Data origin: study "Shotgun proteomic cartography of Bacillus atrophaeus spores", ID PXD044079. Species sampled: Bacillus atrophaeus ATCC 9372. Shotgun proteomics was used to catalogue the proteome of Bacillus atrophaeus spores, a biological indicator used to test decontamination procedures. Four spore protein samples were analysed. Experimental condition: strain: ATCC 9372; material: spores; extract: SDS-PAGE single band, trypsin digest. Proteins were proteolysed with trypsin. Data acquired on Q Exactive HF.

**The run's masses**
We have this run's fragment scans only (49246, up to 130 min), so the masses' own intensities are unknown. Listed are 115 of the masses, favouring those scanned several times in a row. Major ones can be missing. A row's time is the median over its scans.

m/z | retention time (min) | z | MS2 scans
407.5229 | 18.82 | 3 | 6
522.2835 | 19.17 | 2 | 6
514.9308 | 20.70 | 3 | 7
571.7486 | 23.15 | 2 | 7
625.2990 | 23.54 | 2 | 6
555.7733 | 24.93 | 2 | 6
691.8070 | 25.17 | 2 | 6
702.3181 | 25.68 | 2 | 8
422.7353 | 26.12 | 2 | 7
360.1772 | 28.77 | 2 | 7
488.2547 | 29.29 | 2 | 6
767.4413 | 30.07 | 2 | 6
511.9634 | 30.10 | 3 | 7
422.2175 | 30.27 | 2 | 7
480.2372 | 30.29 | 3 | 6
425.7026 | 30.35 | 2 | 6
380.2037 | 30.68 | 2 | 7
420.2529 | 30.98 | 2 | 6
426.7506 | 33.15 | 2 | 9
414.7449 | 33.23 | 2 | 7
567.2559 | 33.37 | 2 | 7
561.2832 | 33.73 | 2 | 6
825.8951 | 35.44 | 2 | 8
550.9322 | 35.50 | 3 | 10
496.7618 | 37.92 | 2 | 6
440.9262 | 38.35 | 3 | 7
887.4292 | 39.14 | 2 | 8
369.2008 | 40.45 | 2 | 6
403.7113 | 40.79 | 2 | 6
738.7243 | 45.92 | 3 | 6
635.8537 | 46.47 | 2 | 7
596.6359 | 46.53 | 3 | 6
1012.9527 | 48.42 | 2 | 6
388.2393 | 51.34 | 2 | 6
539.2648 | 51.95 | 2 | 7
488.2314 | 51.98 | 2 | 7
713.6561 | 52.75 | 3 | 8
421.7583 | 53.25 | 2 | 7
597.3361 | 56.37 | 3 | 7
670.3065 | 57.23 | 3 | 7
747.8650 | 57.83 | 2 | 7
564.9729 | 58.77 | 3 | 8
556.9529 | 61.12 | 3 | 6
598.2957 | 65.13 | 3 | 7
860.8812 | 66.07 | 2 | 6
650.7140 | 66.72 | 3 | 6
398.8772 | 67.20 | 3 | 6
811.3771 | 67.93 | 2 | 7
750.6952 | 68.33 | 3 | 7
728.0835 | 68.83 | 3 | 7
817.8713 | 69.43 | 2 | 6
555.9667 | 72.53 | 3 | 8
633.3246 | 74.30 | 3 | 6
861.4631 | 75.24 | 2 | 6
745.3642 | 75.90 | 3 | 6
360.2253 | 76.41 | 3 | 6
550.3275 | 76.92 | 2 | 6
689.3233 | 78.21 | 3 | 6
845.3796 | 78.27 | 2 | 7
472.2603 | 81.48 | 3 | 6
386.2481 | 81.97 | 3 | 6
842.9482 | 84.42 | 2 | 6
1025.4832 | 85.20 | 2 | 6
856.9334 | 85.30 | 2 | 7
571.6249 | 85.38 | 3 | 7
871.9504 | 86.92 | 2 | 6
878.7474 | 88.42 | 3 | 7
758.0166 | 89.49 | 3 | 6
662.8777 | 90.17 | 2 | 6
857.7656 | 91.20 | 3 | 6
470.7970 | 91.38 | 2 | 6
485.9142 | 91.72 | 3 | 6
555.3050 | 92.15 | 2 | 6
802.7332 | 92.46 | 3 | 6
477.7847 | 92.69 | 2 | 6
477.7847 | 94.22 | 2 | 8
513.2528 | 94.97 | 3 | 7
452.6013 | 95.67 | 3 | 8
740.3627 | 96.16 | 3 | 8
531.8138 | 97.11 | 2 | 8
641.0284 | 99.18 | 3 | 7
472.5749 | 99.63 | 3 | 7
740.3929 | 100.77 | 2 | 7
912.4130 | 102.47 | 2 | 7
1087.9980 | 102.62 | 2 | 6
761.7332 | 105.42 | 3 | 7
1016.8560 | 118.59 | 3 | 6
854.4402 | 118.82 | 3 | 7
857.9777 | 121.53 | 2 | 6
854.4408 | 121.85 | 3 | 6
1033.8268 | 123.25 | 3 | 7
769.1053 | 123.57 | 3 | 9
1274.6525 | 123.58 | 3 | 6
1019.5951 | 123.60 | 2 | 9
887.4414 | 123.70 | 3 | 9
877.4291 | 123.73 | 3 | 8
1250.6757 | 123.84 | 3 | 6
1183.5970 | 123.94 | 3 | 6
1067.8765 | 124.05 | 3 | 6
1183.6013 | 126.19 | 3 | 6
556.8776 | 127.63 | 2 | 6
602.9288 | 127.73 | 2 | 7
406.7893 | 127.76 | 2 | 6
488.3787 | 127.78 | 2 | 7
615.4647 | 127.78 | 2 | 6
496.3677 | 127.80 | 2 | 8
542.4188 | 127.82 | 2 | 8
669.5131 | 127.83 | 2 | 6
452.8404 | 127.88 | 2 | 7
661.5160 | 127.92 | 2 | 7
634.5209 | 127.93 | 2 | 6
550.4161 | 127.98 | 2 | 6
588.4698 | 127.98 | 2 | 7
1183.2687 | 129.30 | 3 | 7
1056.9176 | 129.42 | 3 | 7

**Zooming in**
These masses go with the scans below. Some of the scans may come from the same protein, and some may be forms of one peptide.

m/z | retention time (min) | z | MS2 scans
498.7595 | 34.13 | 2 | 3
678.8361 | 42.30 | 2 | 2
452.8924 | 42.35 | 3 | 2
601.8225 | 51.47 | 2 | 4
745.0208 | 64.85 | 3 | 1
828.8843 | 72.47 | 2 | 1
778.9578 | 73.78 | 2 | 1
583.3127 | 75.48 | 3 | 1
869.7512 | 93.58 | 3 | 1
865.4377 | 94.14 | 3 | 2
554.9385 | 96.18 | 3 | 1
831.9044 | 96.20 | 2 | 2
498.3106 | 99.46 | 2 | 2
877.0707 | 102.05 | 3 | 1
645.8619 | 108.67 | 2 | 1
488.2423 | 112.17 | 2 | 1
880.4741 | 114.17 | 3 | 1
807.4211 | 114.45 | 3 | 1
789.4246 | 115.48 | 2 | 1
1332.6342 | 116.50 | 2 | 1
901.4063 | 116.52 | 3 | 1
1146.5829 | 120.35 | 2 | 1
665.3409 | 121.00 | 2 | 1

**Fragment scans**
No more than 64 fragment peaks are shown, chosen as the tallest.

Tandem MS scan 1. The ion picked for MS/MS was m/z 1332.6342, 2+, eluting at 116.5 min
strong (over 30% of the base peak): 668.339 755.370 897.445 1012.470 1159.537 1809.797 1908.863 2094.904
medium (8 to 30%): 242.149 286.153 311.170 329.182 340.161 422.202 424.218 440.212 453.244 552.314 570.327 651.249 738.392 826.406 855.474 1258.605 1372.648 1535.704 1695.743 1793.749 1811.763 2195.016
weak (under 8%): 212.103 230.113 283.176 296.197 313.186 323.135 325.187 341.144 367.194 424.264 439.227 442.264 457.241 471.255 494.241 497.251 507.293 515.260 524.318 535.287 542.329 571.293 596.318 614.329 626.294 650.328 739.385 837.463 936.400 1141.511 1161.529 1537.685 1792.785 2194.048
Sequence: LQAGTVWVNC(cam)YNVFDAASPFGGYK [99%]
Source protein: Aldehyde dehydrogenase (BATR1942_08325, A0ABM5LXD2)
What each peak is: 668.339 = y6, 755.370 = y7, 1809.797 = y16, 897.445 = y9, 1159.537 = y11, 1908.863 = y17, 1012.470 = y10, 826.406 = y8, 1372.648 = y13, 242.149 = b2, 552.314 = b6-H2O, 1535.704 = y14, 1258.605 = y12, 1695.743 = y15, 424.218 = y4, 738.392 = b7-H2O, 453.244 = b5-H2O, 570.327 = b6, 855.474 = b8, 286.153 = int VW, 329.182 = int AGTV, 367.194 = y3, 212.103 = int AGT-H2O, 837.463 = b8-H2O, 542.329 = a6, 471.255 = b5, 313.186 = b3, 230.113 = int AGT

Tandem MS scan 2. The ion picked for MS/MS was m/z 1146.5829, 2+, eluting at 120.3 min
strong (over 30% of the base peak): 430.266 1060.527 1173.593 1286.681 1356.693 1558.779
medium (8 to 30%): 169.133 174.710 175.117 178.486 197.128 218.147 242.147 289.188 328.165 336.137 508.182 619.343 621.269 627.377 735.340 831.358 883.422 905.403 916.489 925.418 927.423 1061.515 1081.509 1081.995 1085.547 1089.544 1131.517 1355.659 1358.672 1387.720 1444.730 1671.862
Sequence: GDFMGILNGTIIGSAEDQLAAAK [90%]
Source protein: Dihydroxyacetone/glyceraldehyde kinase (BATR1942_05715, A0ABM5LWF2)
What each peak is: 1060.527 = y11, 1173.593 = y12, 1558.779 = y16, 1286.681 = y13, 1671.862 = y17, 1444.730 = y15, 916.489 = y9, 1387.720 = y14, 621.269 = b6, 831.358 = b8-NH3, 242.147 = int QL, 1358.672 = b14-H2O, 508.182 = b5, 905.403 = b9, 289.188 = y3, 218.147 = y2, 336.137 = int FMG

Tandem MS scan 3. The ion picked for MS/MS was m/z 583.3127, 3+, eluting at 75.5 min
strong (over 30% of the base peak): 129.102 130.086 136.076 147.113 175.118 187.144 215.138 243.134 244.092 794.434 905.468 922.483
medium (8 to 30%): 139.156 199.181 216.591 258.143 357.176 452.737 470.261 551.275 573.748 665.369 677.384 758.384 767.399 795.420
Sequence: TILSGHDLYATGTTGLK [60%]
Source protein: Methylglyoxal synthase (mgsA, A0ABM5LYA9), if the peptide is right
What each peak is: 187.144 = a2, 215.138 = b2, 136.076 = immonium Y, 129.102 = y1-H2O, 130.086 = y1-NH3, 147.113 = y1, 758.384 = y15-H2O^2, 767.399 = y15^2, 677.384 = y7, 258.143 = int LSG

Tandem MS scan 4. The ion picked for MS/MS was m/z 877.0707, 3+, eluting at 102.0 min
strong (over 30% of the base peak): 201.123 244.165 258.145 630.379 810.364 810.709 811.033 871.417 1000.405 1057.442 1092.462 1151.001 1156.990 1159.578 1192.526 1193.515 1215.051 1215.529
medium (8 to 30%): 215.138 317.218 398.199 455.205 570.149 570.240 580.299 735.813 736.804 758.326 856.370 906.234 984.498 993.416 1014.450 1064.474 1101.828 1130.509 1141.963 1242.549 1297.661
Sequence: SIGASSVIEGGQTMNPSTEDIAEAVK with a calcium ion in place of two protons (+37.947 Da) (unlocalised) [40%]
Source protein: Dihydroxyacetone/glyceraldehyde kinase (BATR1942_05715, A0ABM5LWF2), if the peptide is right
What each peak is: 258.145 = b3, 1215.051 = y24^2, 201.123 = b2, 1159.578 = y11, 630.379 = y6, 1151.001 = y22^2, 810.364 = y24^3, 1014.450 = y19^2, 317.218 = y3, 398.199 = b5-H2O, 580.299 = y11^2

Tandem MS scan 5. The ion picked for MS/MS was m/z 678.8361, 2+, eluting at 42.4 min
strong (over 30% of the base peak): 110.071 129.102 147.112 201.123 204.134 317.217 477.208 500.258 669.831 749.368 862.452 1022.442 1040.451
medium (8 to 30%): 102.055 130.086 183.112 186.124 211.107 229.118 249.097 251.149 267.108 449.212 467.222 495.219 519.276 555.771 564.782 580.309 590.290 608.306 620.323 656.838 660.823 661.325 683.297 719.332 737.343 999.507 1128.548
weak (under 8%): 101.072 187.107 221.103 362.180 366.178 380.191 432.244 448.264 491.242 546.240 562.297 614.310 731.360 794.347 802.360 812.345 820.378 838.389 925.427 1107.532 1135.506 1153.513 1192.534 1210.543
Sequence: EVEHLETSDIGK [99%]
Source protein: Dihydroxyacetone/glyceraldehyde kinase (BATR1942_05715, A0ABM5LWF2)
What each peak is: 204.134 = y2, 669.831 = precursor-H2O^2, 317.217 = y3, 862.452 = y8, 749.368 = y7, 1040.451 = b9, 129.102 = y1-H2O, 500.258 = y9^2, 110.071 = immonium H, 1022.442 = b9-H2O, 201.123 = a2, 477.208 = b4-H2O, 147.112 = y1, 495.219 = b4, 999.507 = y9, 608.306 = b5, 620.323 = y6, 186.124 = y2-H2O, 564.782 = y10^2, 267.108 = int EH, 229.118 = b2, 719.332 = b6-H2O, 130.086 = y1-NH3, 737.343 = b6, 580.309 = a5, 555.771 = y10-H2O^2, 1128.548 = y10, 590.290 = b5-H2O, 467.222 = a4, 519.276 = y5, 102.055 = a1, 211.107 = b2-H2O, 249.097 = int EH-H2O, 251.149 = int HL, 731.360 = y7-H2O, 838.389 = b7, 380.191 = int EHL, 362.180 = int EHL-H2O, 187.107 = y2-NH3, 820.378 = b7-H2O, 432.244 = y4, 925.427 = b8, 1192.534 = b11-H2O, 366.178 = y7-H2O^2, 614.310 = y11^2

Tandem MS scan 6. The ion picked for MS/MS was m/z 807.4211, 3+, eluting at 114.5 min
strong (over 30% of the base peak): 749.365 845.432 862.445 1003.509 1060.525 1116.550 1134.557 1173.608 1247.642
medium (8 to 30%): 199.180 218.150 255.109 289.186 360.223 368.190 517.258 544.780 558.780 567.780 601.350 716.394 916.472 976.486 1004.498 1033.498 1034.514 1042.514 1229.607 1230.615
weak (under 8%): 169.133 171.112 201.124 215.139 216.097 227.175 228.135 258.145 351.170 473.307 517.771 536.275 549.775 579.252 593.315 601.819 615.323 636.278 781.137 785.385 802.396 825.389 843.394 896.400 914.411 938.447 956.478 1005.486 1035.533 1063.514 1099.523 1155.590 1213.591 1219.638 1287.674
Compared with scan 2, this peptide measures about 128.09 Da heavier. Shared peaks include scan 2's y2, y3, y9, y11 and y12. Shifted by that mass: that scan's b5 to 636.278 (b6 here), b6 to 749.365 (b7 here).
Sequence: KGDFMGILNGTIIGSAEDQLAAAK [99%]
Source protein: Dihydroxyacetone/glyceraldehyde kinase (BATR1942_05715, A0ABM5LWF2)
What each peak is: 1060.525 = y11, 1116.550 = b11-H2O, 1173.608 = y12, 749.365 = b7, 1247.642 = b12, 1134.557 = b11, 1003.509 = y10, 845.432 = y8, 862.445 = b8, 916.472 = y9, 716.394 = y7, 360.223 = y4, 289.186 = y3, 558.780 = b11-H2O^2, 218.150 = y2, 1230.615 = b12-NH3, 1042.514 = y11-H2O, 517.258 = b10^2, 976.486 = b9, 199.180 = int IL-CO, 567.780 = b11^2, 473.307 = y5, 615.323 = b12-H2O^2, 228.135 = int LN, 1155.590 = y12-H2O, 636.278 = b6, 227.175 = int IL, 201.124 = y2-NH3, 579.252 = b5, 215.139 = int TI, 171.112 = int GI, 258.145 = int IGS, 216.097 = b4-NH3^2

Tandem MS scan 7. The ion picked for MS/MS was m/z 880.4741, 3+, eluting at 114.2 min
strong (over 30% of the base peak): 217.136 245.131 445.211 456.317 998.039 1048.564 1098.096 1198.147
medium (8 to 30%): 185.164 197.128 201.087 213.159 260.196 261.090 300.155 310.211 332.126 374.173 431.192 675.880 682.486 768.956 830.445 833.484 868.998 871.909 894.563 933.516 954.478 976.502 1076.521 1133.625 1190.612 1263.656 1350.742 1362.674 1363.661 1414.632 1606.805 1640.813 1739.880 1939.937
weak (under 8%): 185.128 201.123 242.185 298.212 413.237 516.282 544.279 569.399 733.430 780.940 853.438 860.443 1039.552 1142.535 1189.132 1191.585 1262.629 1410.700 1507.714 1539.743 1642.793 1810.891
Sequence: LMEAVTEEAEASLNRTPDLLPVLK [99%]
Source protein: Dihydroxyacetone/glyceraldehyde kinase (BATR1942_05715, A0ABM5LWF2)
What each peak is: 1048.564 = y19^2, 456.317 = y4, 217.136 = a2, 245.131 = b2, 1198.147 = y22^2, 1098.096 = y20^2, 445.211 = b4, 998.039 = y18^2, 1133.625 = y21^2, 933.516 = y17^2, 332.126 = int MEA, 374.173 = b3, 260.196 = y2, 868.998 = y16^2, 197.128 = int PV, 682.486 = y6, 261.090 = int ME, 185.164 = int VL-CO, 1263.656 = y23^2, 213.159 = int VL, 310.211 = int LPV, 1190.612 = b22^2, 768.956 = y14^2, 201.087 = int EA, 300.155 = int EAV, 833.484 = y15^2, 431.192 = int MEAV, 894.563 = y8, 544.279 = b5, 516.282 = a5, 1189.132 = y22-H2O^2, 569.399 = y5, 1039.552 = y19-H2O^2, 733.430 = y13^2, 242.185 = y2-H2O, 201.123 = int VT

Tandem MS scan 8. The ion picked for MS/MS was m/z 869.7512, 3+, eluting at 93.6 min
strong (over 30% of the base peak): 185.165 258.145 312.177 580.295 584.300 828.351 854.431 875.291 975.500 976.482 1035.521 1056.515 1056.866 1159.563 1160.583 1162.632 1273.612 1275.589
Sequence: SIGASSVIEGGQTM(ox)NPSTEDIAEAVK [60%]
Source protein: Dihydroxyacetone/glyceraldehyde kinase (BATR1942_05715, A0ABM5LWF2), if the peptide is right
What each peak is: 580.295 = y11^2, 975.500 = y9, 584.300 = b7-H2O, 258.145 = b3

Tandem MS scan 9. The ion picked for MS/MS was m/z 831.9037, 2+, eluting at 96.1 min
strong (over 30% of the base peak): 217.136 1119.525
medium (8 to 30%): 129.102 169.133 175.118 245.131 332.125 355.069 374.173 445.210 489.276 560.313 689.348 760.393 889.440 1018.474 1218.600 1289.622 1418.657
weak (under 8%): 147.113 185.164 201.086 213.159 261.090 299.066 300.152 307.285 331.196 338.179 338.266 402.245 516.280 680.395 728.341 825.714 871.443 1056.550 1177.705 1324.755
Compared with scan 7, this peptide measures about 976.61 Da lighter. The peaks in common include that scan's b2, b3 and b4.
Sequence: LMEAVTEEAEASLNR [99%]
Source protein: Dihydroxyacetone/glyceraldehyde kinase (BATR1942_05715, A0ABM5LWF2)
What each peak is: 1119.525 = y10, 217.136 = a2, 1018.474 = y9, 1218.600 = y11, 889.440 = y8, 245.131 = b2, 1289.622 = y12, 760.393 = y7, 374.173 = b3, 445.210 = b4, 689.348 = y6, 332.125 = int MEA, 1418.657 = y13, 489.276 = y4, 560.313 = y5, 175.118 = y1, 402.245 = y3, 261.090 = int ME, 300.152 = int EAV, 201.086 = int EA

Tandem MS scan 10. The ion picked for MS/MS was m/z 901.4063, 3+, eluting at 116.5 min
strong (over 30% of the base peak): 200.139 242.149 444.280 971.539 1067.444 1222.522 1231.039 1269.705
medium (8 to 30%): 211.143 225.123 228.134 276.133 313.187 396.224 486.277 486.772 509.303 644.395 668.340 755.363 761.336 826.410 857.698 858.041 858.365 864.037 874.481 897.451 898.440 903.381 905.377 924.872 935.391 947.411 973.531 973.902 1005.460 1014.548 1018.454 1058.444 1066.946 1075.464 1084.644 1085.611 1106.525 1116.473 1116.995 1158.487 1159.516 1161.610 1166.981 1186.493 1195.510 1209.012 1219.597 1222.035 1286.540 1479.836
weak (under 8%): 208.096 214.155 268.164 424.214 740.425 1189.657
Sequence: LQAGTVWVNC(cam)YNVFDAASPFGGYK plus a calcium ion in place of two protons (+37.947 Da), site not determined [40%]
Source protein: Aldehyde dehydrogenase (BATR1942_08325, A0ABM5LXD2), if the peptide is right
What each peak is: 242.149 = b2, 1231.039 = y22^2, 1067.444 = y18^2 iso1, 1222.522 = y22-NH3^2, 225.123 = b2-NH3, 1066.946 = y18^2, 1195.510 = y21^2, 1222.035 = y22-H2O^2, 668.340 = y6, 897.451 = y9, 313.187 = b3, 973.902 = y17^2, 1116.473 = y19^2, 1286.540 = y23-NH3^2, 826.410 = y8, 1058.444 = y18-NH3^2, 1158.487 = y20-NH3^2, 755.363 = y7, 1186.493 = y21-H2O^2, 424.214 = y4, 214.155 = a2

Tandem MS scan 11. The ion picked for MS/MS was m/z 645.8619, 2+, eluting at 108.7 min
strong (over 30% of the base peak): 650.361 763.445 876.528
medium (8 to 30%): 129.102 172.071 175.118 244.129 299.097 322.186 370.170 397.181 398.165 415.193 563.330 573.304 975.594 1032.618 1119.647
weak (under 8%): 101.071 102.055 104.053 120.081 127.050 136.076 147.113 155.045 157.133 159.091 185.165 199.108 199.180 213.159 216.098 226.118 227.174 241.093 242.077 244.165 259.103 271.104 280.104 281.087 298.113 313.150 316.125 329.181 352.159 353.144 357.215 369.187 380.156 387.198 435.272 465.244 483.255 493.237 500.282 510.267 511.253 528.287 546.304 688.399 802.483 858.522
Sequence: GNSGVILSQLFR [99%]
Source protein: Dihydroxyacetone/glyceraldehyde kinase (BATR1942_05715, A0ABM5LWF2)
What each peak is: 876.528 = y7, 763.445 = y6, 650.361 = y5, 299.097 = b4-NH3, 1032.618 = y9, 172.071 = b2, 398.165 = b5-NH3, 975.594 = y8, 175.118 = y1, 322.186 = y2, 1119.647 = y10, 563.330 = y4, 397.181 = b5-H2O, 244.129 = int SGV, 415.193 = b5, 259.103 = b3, 298.113 = b4-H2O, 226.118 = int SGV-H2O, 120.081 = immonium F, 387.198 = a5, 511.253 = b6-NH3, 435.272 = y3, 155.045 = b2-NH3, 357.215 = int SGVI, 316.125 = b4, 242.077 = b3-NH3, 241.093 = b3-H2O, 199.180 = int IL-CO, 510.267 = b6-H2O, 227.174 = int IL, 329.181 = int LSQ, 546.304 = y4-NH3, 858.522 = y7-H2O, 185.165 = int VI-CO, 216.098 = int SQ, 101.071 = immonium Q, 213.159 = int VI

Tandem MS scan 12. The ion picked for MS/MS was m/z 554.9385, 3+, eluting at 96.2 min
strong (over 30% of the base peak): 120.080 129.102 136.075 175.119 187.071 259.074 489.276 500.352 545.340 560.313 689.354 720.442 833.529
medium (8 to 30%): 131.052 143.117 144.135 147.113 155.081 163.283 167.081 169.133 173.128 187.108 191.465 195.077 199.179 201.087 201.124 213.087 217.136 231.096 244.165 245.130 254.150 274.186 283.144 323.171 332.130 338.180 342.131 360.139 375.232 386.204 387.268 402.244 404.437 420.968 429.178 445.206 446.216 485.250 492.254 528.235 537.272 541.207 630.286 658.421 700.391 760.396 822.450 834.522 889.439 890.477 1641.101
The same neutral mass as scan 9, in a different charge state and at about the same time. Shared peaks include that scan's b4, y1, y3, y4, y5, y6, y7 and y8.
Sequence: LMEAVTEEAEASLNR [99%]
Source protein: Dihydroxyacetone/glyceraldehyde kinase (BATR1942_05715, A0ABM5LWF2)
What each peak is: 560.313 = y5, 689.354 = y6, 489.276 = y4, 175.119 = y1, 760.396 = y7, 245.130 = b2, 217.136 = a2, 889.439 = y8, 386.204 = int ASLN, 445.206 = b4, 402.244 = y3, 342.131 = int TEE-H2O, 360.139 = int TEE

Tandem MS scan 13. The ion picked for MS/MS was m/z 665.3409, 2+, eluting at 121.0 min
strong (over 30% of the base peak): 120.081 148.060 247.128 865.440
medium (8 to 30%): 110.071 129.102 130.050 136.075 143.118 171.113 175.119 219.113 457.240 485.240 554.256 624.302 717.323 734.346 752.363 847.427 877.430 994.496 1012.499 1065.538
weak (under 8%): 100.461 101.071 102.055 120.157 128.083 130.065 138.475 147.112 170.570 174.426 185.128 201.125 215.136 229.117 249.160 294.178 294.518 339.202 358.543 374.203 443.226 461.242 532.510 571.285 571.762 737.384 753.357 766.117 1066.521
Sequence: QPLYSYIFAVE [99%]
Source protein: Dihydroxyacetone/glyceraldehyde kinase (BATR1942_05715, A0ABM5LWF2)
What each peak is: 120.081 = immonium F, 148.060 = y1, 865.440 = b7, 247.128 = y2, 752.363 = b6, 847.427 = b7-H2O, 136.075 = immonium Y, 994.496 = b8-H2O, 485.240 = b4-NH3, 1065.538 = b9-H2O, 1012.499 = b8, 171.113 = int AV, 734.346 = b6-H2O, 143.118 = int AV-CO, 219.113 = int FA, 130.050 = y1-H2O, 624.302 = int PLYSY, 102.055 = immonium E, 374.203 = int PLY, 1066.521 = b9-NH3, 737.384 = int PLYSYI, 101.071 = a1, 571.285 = b5-H2O, 229.117 = y2-H2O, 339.202 = b3

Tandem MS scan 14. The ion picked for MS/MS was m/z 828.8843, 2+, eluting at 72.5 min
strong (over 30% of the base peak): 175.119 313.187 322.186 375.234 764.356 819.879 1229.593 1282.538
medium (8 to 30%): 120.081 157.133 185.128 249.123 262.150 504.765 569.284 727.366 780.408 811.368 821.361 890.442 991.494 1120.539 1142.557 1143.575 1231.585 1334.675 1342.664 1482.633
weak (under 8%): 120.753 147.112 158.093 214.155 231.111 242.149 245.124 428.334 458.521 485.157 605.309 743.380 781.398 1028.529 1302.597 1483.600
Sequence: EFNEETFRNDLSR [99%]
Source protein: Dihydroxyacetone/glyceraldehyde kinase (BATR1942_05715, A0ABM5LWF2)
What each peak is: 819.879 = precursor-H2O^2, 375.234 = y3, 1282.538 = b10, 175.119 = y1, 764.356 = y12^2, 1120.539 = y9-NH3, 504.765 = y8^2, 569.284 = y9^2, 120.081 = immonium F, 262.150 = y2, 991.494 = y8-NH3, 890.442 = y7-NH3, 249.123 = a2, 1482.633 = b12, 245.124 = y2-NH3, 158.093 = y1-NH3, 743.380 = y6-NH3

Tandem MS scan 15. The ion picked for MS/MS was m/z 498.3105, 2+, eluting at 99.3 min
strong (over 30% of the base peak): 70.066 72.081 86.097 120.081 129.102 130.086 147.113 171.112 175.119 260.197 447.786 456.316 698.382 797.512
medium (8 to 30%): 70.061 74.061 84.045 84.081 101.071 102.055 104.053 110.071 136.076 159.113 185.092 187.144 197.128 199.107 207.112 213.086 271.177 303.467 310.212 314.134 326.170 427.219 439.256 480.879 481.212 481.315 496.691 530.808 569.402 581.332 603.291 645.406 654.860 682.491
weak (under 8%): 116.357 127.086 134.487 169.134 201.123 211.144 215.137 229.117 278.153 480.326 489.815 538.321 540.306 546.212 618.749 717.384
Compared with scan 7, this peptide measures about 1643.79 Da lighter. Recurring here: that scan's y2, y4, y5 and y6.
Sequence: TPDLLPVLK [99%]
Source protein: Dihydroxyacetone/glyceraldehyde kinase (BATR1942_05715, A0ABM5LWF2)
What each peak is: 86.097 = immonium L/I, 70.066 = immonium P, 447.786 = y8^2, 72.081 = immonium V, 456.316 = y4, 797.512 = y7, 129.102 = y1-H2O, 147.113 = y1, 171.112 = a2, 260.197 = y2, 130.086 = y1-NH3, 213.086 = int PD, 84.081 = immonium K-NH3, 682.491 = y6, 74.061 = a1, 569.402 = y5, 199.107 = b2, 326.170 = int PDL, 314.134 = b3, 185.092 = int PD-CO, 310.212 = int LPV, 197.128 = int PV, 427.219 = b4, 439.256 = int PDLL, 201.123 = int DL-CO, 169.134 = int PV-CO, 211.144 = int LP, 540.306 = b5, 229.117 = int DL

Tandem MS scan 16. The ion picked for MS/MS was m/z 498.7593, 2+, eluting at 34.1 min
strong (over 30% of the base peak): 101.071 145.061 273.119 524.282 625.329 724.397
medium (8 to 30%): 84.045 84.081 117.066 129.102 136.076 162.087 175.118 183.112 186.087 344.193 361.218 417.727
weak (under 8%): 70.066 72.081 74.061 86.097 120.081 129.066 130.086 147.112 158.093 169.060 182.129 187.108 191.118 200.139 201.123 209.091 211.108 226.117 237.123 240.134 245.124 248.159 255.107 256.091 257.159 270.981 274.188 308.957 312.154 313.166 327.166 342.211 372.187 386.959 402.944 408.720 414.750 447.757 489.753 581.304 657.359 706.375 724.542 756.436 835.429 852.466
Sequence: SGQVTYSVR [99%]
Source protein: Dihydroxyacetone/glyceraldehyde kinase (BATR1942_05715, A0ABM5LWF2)
What each peak is: 625.329 = y5, 101.071 = immonium Q, 724.397 = y6, 273.119 = b3, 524.282 = y4, 145.061 = b2, 361.218 = y3, 417.727 = y7-H2O^2, 175.118 = y1, 84.045 = immonium Q-NH3, 186.087 = int GQ, 117.066 = a2, 136.076 = immonium Y, 183.112 = int VT-H2O, 344.193 = y3-NH3, 72.081 = immonium V, 372.187 = b4, 74.061 = immonium T, 313.166 = y5^2, 245.124 = a3, 274.188 = y2, 835.429 = y7-NH3, 256.091 = b3-NH3, 257.159 = y2-NH3, 201.123 = int VT, 187.108 = int SV, 158.093 = y1-NH3, 255.107 = b3-H2O, 489.753 = precursor-H2O^2

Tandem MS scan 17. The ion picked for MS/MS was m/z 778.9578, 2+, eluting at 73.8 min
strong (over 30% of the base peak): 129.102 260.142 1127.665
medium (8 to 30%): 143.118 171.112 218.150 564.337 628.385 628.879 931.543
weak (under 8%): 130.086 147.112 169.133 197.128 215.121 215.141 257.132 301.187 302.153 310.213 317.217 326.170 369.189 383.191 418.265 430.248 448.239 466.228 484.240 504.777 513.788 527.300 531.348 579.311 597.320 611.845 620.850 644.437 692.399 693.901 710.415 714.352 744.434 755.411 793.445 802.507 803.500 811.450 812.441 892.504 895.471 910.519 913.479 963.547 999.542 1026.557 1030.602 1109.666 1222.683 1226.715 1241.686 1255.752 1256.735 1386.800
Sequence: AVMKPVEGTILTVAK [99%]
Source protein: Dihydroxyacetone/glyceraldehyde kinase (BATR1942_05715, A0ABM5LWF2)
What each peak is: 1127.665 = y11, 129.102 = y1-H2O, 260.142 = int MK, 171.112 = b2, 628.385 = y12^2, 143.118 = a2, 931.543 = y9, 218.150 = y2, 564.337 = y11^2, 802.507 = y8, 597.320 = int PVEGTI, 418.265 = y4, 302.153 = b3, 1255.752 = y12, 531.348 = y5, 1026.557 = b10, 147.112 = y1, 317.217 = y3, 1030.602 = y10, 913.479 = b9, 1109.666 = y11-H2O, 197.128 = int PV, 1222.683 = b12-H2O, 693.901 = y13^2, 326.170 = int PVE, 812.441 = b8, 130.086 = y1-NH3, 895.471 = b9-H2O, 611.845 = b12-H2O^2, 448.239 = b9-H2O^2, 1386.800 = y13, 513.788 = b10^2, 484.240 = int PVEGT, 383.191 = int PVEG, 527.300 = b5, 169.133 = int PV-CO, 620.850 = b12^2, 755.411 = b7, 430.248 = b4, 504.777 = b10-H2O^2, 644.437 = y6

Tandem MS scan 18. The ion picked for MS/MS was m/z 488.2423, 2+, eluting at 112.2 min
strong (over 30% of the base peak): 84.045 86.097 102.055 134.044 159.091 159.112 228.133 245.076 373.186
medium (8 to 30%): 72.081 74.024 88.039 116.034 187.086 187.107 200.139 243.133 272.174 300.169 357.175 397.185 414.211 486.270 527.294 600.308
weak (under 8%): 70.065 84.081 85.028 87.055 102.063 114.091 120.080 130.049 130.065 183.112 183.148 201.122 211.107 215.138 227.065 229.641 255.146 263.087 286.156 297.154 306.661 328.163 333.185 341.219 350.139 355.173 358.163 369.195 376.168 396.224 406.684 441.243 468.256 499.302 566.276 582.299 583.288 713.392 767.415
Sequence: SVWINLED [99%]
Source protein: Aldehyde dehydrogenase (BATR1942_08325, A0ABM5LXD2)
What each peak is: 159.112 = a2, 134.044 = y1, 102.055 = immonium E, 159.091 = immonium W, 86.097 = immonium L/I, 245.076 = y2-H2O, 373.186 = b3, 84.045 = immonium E-H2O, 228.133 = int IN, 414.211 = int WIN, 187.107 = b2, 88.039 = immonium D, 272.174 = int WI-CO, 116.034 = y1-H2O, 300.169 = int WI, 200.139 = int IN-CO, 72.081 = immonium V, 486.270 = b4, 357.175 = int NLE, 243.133 = int LE, 600.308 = b5, 527.294 = int WINL, 263.087 = y2, 582.299 = b5-H2O, 713.392 = b6, 87.055 = immonium N, 215.138 = int LE-CO, 341.219 = int INL, 468.256 = b4-H2O, 583.288 = b5-NH3, 355.173 = b3-H2O, 376.168 = y3, 286.156 = int VW, 358.163 = y3-H2O

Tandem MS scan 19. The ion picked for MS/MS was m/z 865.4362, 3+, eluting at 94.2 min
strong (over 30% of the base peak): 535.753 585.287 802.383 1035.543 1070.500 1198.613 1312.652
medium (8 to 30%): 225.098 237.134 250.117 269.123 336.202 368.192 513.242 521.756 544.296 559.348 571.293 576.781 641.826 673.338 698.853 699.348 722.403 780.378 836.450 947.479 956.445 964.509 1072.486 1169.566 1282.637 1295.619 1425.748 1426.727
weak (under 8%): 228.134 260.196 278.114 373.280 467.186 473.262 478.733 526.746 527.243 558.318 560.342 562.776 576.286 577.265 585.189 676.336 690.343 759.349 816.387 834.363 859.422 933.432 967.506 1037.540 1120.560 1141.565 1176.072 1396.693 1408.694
Sequence: VHVHAEEPGNVLNYAQNYGELIK [99%]
Source protein: Dihydroxyacetone/glyceraldehyde kinase (BATR1942_05715, A0ABM5LWF2)
What each peak is: 535.753 = b10^2, 802.383 = b7, 1035.543 = y9, 585.287 = b11^2, 1312.652 = y11, 1070.500 = b10, 1198.613 = y10, 1169.566 = b11, 836.450 = y7, 964.509 = y8, 269.123 = int PGN, 559.348 = y5, 1425.748 = y12, 947.479 = y8-NH3, 722.403 = y6, 237.134 = b2, 1295.619 = y11-NH3, 1282.637 = b12, 641.826 = b12^2, 673.338 = b6, 956.445 = b9, 698.853 = b13^2, 250.117 = int NY-CO, 368.192 = int PGNV, 336.202 = b3, 780.378 = b14^2, 544.296 = b5, 576.781 = b11-NH3^2, 576.286 = b11-H2O^2, 228.134 = int LN, 373.280 = y3, 278.114 = int NY, 473.262 = b4, 478.733 = b9^2, 260.196 = y2, 1141.565 = a11, 859.422 = precursor-H2O^3, 690.343 = b13-NH3^2, 527.243 = b10-NH3^2, 467.186 = int HAEE, 526.746 = b10-H2O^2, 1408.694 = y12-NH3, 1396.693 = b13

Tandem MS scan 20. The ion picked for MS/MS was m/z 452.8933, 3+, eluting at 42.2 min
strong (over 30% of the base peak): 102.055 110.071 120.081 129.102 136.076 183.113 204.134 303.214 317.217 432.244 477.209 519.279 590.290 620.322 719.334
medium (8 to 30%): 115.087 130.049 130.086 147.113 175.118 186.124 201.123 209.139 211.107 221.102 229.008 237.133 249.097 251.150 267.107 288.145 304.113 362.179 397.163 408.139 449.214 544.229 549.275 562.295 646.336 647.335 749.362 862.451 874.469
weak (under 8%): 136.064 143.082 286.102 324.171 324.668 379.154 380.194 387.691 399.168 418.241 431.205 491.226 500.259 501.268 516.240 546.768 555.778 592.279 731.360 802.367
The same neutral mass as scan 5, at another charge and at about the same time. Shared peaks include that scan's y2, y3, y4, y5, y6, y7, y8 and y9^2.
Sequence: EVEHLETSDIGK [99%]
Source protein: Dihydroxyacetone/glyceraldehyde kinase (BATR1942_05715, A0ABM5LWF2)
What each peak is: 477.209 = b4-H2O, 204.134 = y2, 129.102 = y1-H2O, 317.217 = y3, 110.071 = immonium H, 102.055 = a1, 590.290 = b5-H2O, 432.244 = y4, 519.279 = y5, 620.322 = y6, 719.334 = b6-H2O, 249.097 = int EH-H2O, 201.123 = a2, 147.113 = y1, 186.124 = y2-H2O, 267.107 = int EH, 130.086 = y1-NH3, 862.451 = y8, 362.179 = int EHL-H2O, 304.113 = int TSD, 251.150 = int HL, 211.107 = b2-H2O, 749.362 = y7, 500.259 = y9^2, 380.194 = int EHL, 731.360 = y7-H2O, 555.778 = y10-H2O^2, 286.102 = int TSD-H2O, 501.268 = y5-H2O
Apparently also in the isolation window: HVC(cam)FYPMDKR, 3+, precursor 451.55. Ions: 175.118 = y1, 237.133 = b2, 303.214 = y2, 397.163 = b3, 418.241 = y3, 544.229 = b4, 646.336 = y5

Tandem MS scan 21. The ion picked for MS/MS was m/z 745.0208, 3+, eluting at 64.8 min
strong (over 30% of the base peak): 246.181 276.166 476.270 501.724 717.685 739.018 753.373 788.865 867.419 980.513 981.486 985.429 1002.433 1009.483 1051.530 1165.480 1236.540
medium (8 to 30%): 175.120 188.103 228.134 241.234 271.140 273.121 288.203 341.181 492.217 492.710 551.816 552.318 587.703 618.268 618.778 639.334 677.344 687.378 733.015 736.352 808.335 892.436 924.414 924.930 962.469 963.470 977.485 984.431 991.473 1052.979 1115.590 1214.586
Sequence: QSGLGREM(ox)GSYALNNYTEVK [99%]
Source protein: Aldehyde dehydrogenase (BATR1942_08325, A0ABM5LXD2)
What each peak is: 867.419 = y7, 980.513 = y8, 739.018 = precursor-H2O^3, 1002.433 = b10-NH3, 1009.483 = y18^2, 1051.530 = y9, 246.181 = y2, 985.429 = b18-H2O^2, 788.865 = b15-H2O^2, 1236.540 = b12-NH3, 753.373 = y6, 1165.480 = b11-NH3, 501.724 = b10-NH3^2, 476.270 = y4, 618.778 = b12-NH3^2, 963.470 = y8-NH3, 1214.586 = y10, 977.485 = y18-CH4SO^2, 188.103 = a2, 639.334 = y5, 228.134 = int LN, 618.268 = b12-H2O^2, 736.352 = y6-NH3, 273.121 = b3

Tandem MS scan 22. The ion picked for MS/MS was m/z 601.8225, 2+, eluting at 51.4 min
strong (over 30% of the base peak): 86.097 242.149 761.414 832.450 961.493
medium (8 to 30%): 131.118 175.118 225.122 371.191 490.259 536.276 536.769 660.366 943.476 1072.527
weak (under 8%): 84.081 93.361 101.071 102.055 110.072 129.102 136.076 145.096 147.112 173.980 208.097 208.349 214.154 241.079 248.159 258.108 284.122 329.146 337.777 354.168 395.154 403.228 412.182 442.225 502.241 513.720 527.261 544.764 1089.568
Sequence: IQEATGLSVER [99%]
Source protein: Methylglyoxal synthase (mgsA, A0ABM5LYA9)
What each peak is: 86.097 = immonium L/I, 961.493 = y9, 242.149 = b2, 832.450 = y8, 761.414 = y7, 660.366 = y6, 536.276 = y10-H2O^2, 371.191 = b3, 490.259 = y4, 225.122 = b2-NH3, 175.118 = y1, 536.769 = y10-NH3^2, 1072.527 = y10-NH3, 943.476 = y9-H2O, 258.108 = int QE, 329.146 = int QEA, 214.154 = a2, 442.225 = b4, 102.055 = immonium E, 403.228 = y3, 101.071 = immonium Q, 354.168 = b3-NH3

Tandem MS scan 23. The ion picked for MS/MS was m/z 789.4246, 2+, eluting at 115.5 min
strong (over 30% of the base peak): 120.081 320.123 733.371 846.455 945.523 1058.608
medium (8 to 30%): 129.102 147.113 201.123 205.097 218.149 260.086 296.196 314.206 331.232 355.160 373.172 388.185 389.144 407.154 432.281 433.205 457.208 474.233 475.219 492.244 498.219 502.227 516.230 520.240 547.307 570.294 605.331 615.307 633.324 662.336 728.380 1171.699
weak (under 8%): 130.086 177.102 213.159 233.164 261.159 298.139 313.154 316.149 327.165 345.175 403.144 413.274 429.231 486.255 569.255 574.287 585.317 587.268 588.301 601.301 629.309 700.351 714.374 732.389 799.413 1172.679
Sequence: FGDSLLVIADDTLAK [99%]
Source protein: Dihydroxyacetone/glyceraldehyde kinase (BATR1942_05715, A0ABM5LWF2)
What each peak is: 846.455 = y8, 945.523 = y9, 1058.608 = y10, 733.371 = y7, 120.081 = immonium F, 320.123 = b3, 492.244 = a5, 520.240 = b5, 432.281 = y4, 547.307 = y5, 662.336 = y6, 407.154 = b4, 314.206 = y3-NH3, 205.097 = b2, 201.123 = y2-NH3, 218.149 = y2, 389.144 = b4-H2O, 502.227 = b5-H2O, 615.307 = b6-H2O, 633.324 = b6, 1171.699 = y11, 129.102 = y1-H2O, 373.172 = int GDSL, 147.113 = y1, 331.232 = y3, 260.086 = int GDS, 605.331 = a6, 732.389 = b7, 298.139 = int DSL-H2O, 413.274 = int SLLV, 177.102 = a2, 130.086 = y1-NH3, 714.374 = b7-H2O, 316.149 = int DSL, 403.144 = int ADDT, 213.159 = int LV, 429.231 = int DSLL

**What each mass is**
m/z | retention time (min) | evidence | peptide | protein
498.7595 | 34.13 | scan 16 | SGQVTYSVR | Dihydroxyacetone/glyceraldehyde kinase (A0ABM5LWF2)
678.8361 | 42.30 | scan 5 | EVEHLETSDIGK | Dihydroxyacetone/glyceraldehyde kinase (A0ABM5LWF2)
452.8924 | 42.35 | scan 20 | EVEHLETSDIGK | Dihydroxyacetone/glyceraldehyde kinase (A0ABM5LWF2)
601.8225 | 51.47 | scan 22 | IQEATGLSVER | mgsA
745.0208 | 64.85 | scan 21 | QSGLGREM(ox)GSYALNNYTEVK | Aldehyde dehydrogenase (A0ABM5LXD2)
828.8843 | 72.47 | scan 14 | EFNEETFRNDLSR | Dihydroxyacetone/glyceraldehyde kinase (A0ABM5LWF2)
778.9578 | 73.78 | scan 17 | AVMKPVEGTILTVAK | Dihydroxyacetone/glyceraldehyde kinase (A0ABM5LWF2)
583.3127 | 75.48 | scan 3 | TILSGHDLYATGTTGLK (uncertain) | mgsA, if the peptide is right
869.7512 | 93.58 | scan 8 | SIGASSVIEGGQTM(ox)NPSTEDIAEAVK (uncertain) | Dihydroxyacetone/glyceraldehyde kinase (A0ABM5LWF2), if the peptide is right
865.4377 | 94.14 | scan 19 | VHVHAEEPGNVLNYAQNYGELIK | Dihydroxyacetone/glyceraldehyde kinase (A0ABM5LWF2)
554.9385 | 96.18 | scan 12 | LMEAVTEEAEASLNR | Dihydroxyacetone/glyceraldehyde kinase (A0ABM5LWF2)
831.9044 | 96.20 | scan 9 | LMEAVTEEAEASLNR | Dihydroxyacetone/glyceraldehyde kinase (A0ABM5LWF2)
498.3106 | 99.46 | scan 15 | TPDLLPVLK | Dihydroxyacetone/glyceraldehyde kinase (A0ABM5LWF2)
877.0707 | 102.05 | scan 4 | SIGASSVIEGGQTMNPSTEDIAEAVK and a calcium ion in place of two protons (+37.947 Da), position not fixed by the fragments (only a guess) | Dihydroxyacetone/glyceraldehyde kinase (A0ABM5LWF2), if the peptide is right
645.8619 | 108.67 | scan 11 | GNSGVILSQLFR | Dihydroxyacetone/glyceraldehyde kinase (A0ABM5LWF2)
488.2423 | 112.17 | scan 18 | SVWINLED | Aldehyde dehydrogenase (A0ABM5LXD2)
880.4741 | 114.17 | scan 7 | LMEAVTEEAEASLNRTPDLLPVLK | Dihydroxyacetone/glyceraldehyde kinase (A0ABM5LWF2)
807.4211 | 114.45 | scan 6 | KGDFMGILNGTIIGSAEDQLAAAK | Dihydroxyacetone/glyceraldehyde kinase (A0ABM5LWF2)
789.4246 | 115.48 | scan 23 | FGDSLLVIADDTLAK | Dihydroxyacetone/glyceraldehyde kinase (A0ABM5LWF2)
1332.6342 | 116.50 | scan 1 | LQAGTVWVNC(cam)YNVFDAASPFGGYK | Aldehyde dehydrogenase (A0ABM5LXD2)
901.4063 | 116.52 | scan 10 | LQAGTVWVNC(cam)YNVFDAASPFGGYK and a calcium ion in place of two protons (+37.947 Da), position not fixed by the fragments (only a guess) | Aldehyde dehydrogenase (A0ABM5LXD2), if the peptide is right
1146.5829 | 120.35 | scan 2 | GDFMGILNGTIIGSAEDQLAAAK | Dihydroxyacetone/glyceraldehyde kinase (A0ABM5LWF2)
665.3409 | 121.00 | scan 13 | QPLYSYIFAVE | Dihydroxyacetone/glyceraldehyde kinase (A0ABM5LWF2)

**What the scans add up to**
- Scans 1, 18 and 21: 3 peptides of Aldehyde dehydrogenase (BATR1942_08325, A0ABM5LXD2). These scans cover residues 444-495 of its 495 residues. Scan 10 may belong here too.
- Scans 2, 5, 6, 7, 9, 11, 12, 13, 14, 15, 16, 17, 19, 20 and 23: 13 peptides of Dihydroxyacetone/glyceraldehyde kinase (BATR1942_05715, A0ABM5LWF2). These scans cover residues 56-67, 82-93, 124-138, 157-180, 256-306, 455-463, 474-497 and 547-557 of its 557 residues. Scans 4 and 8 may belong here too.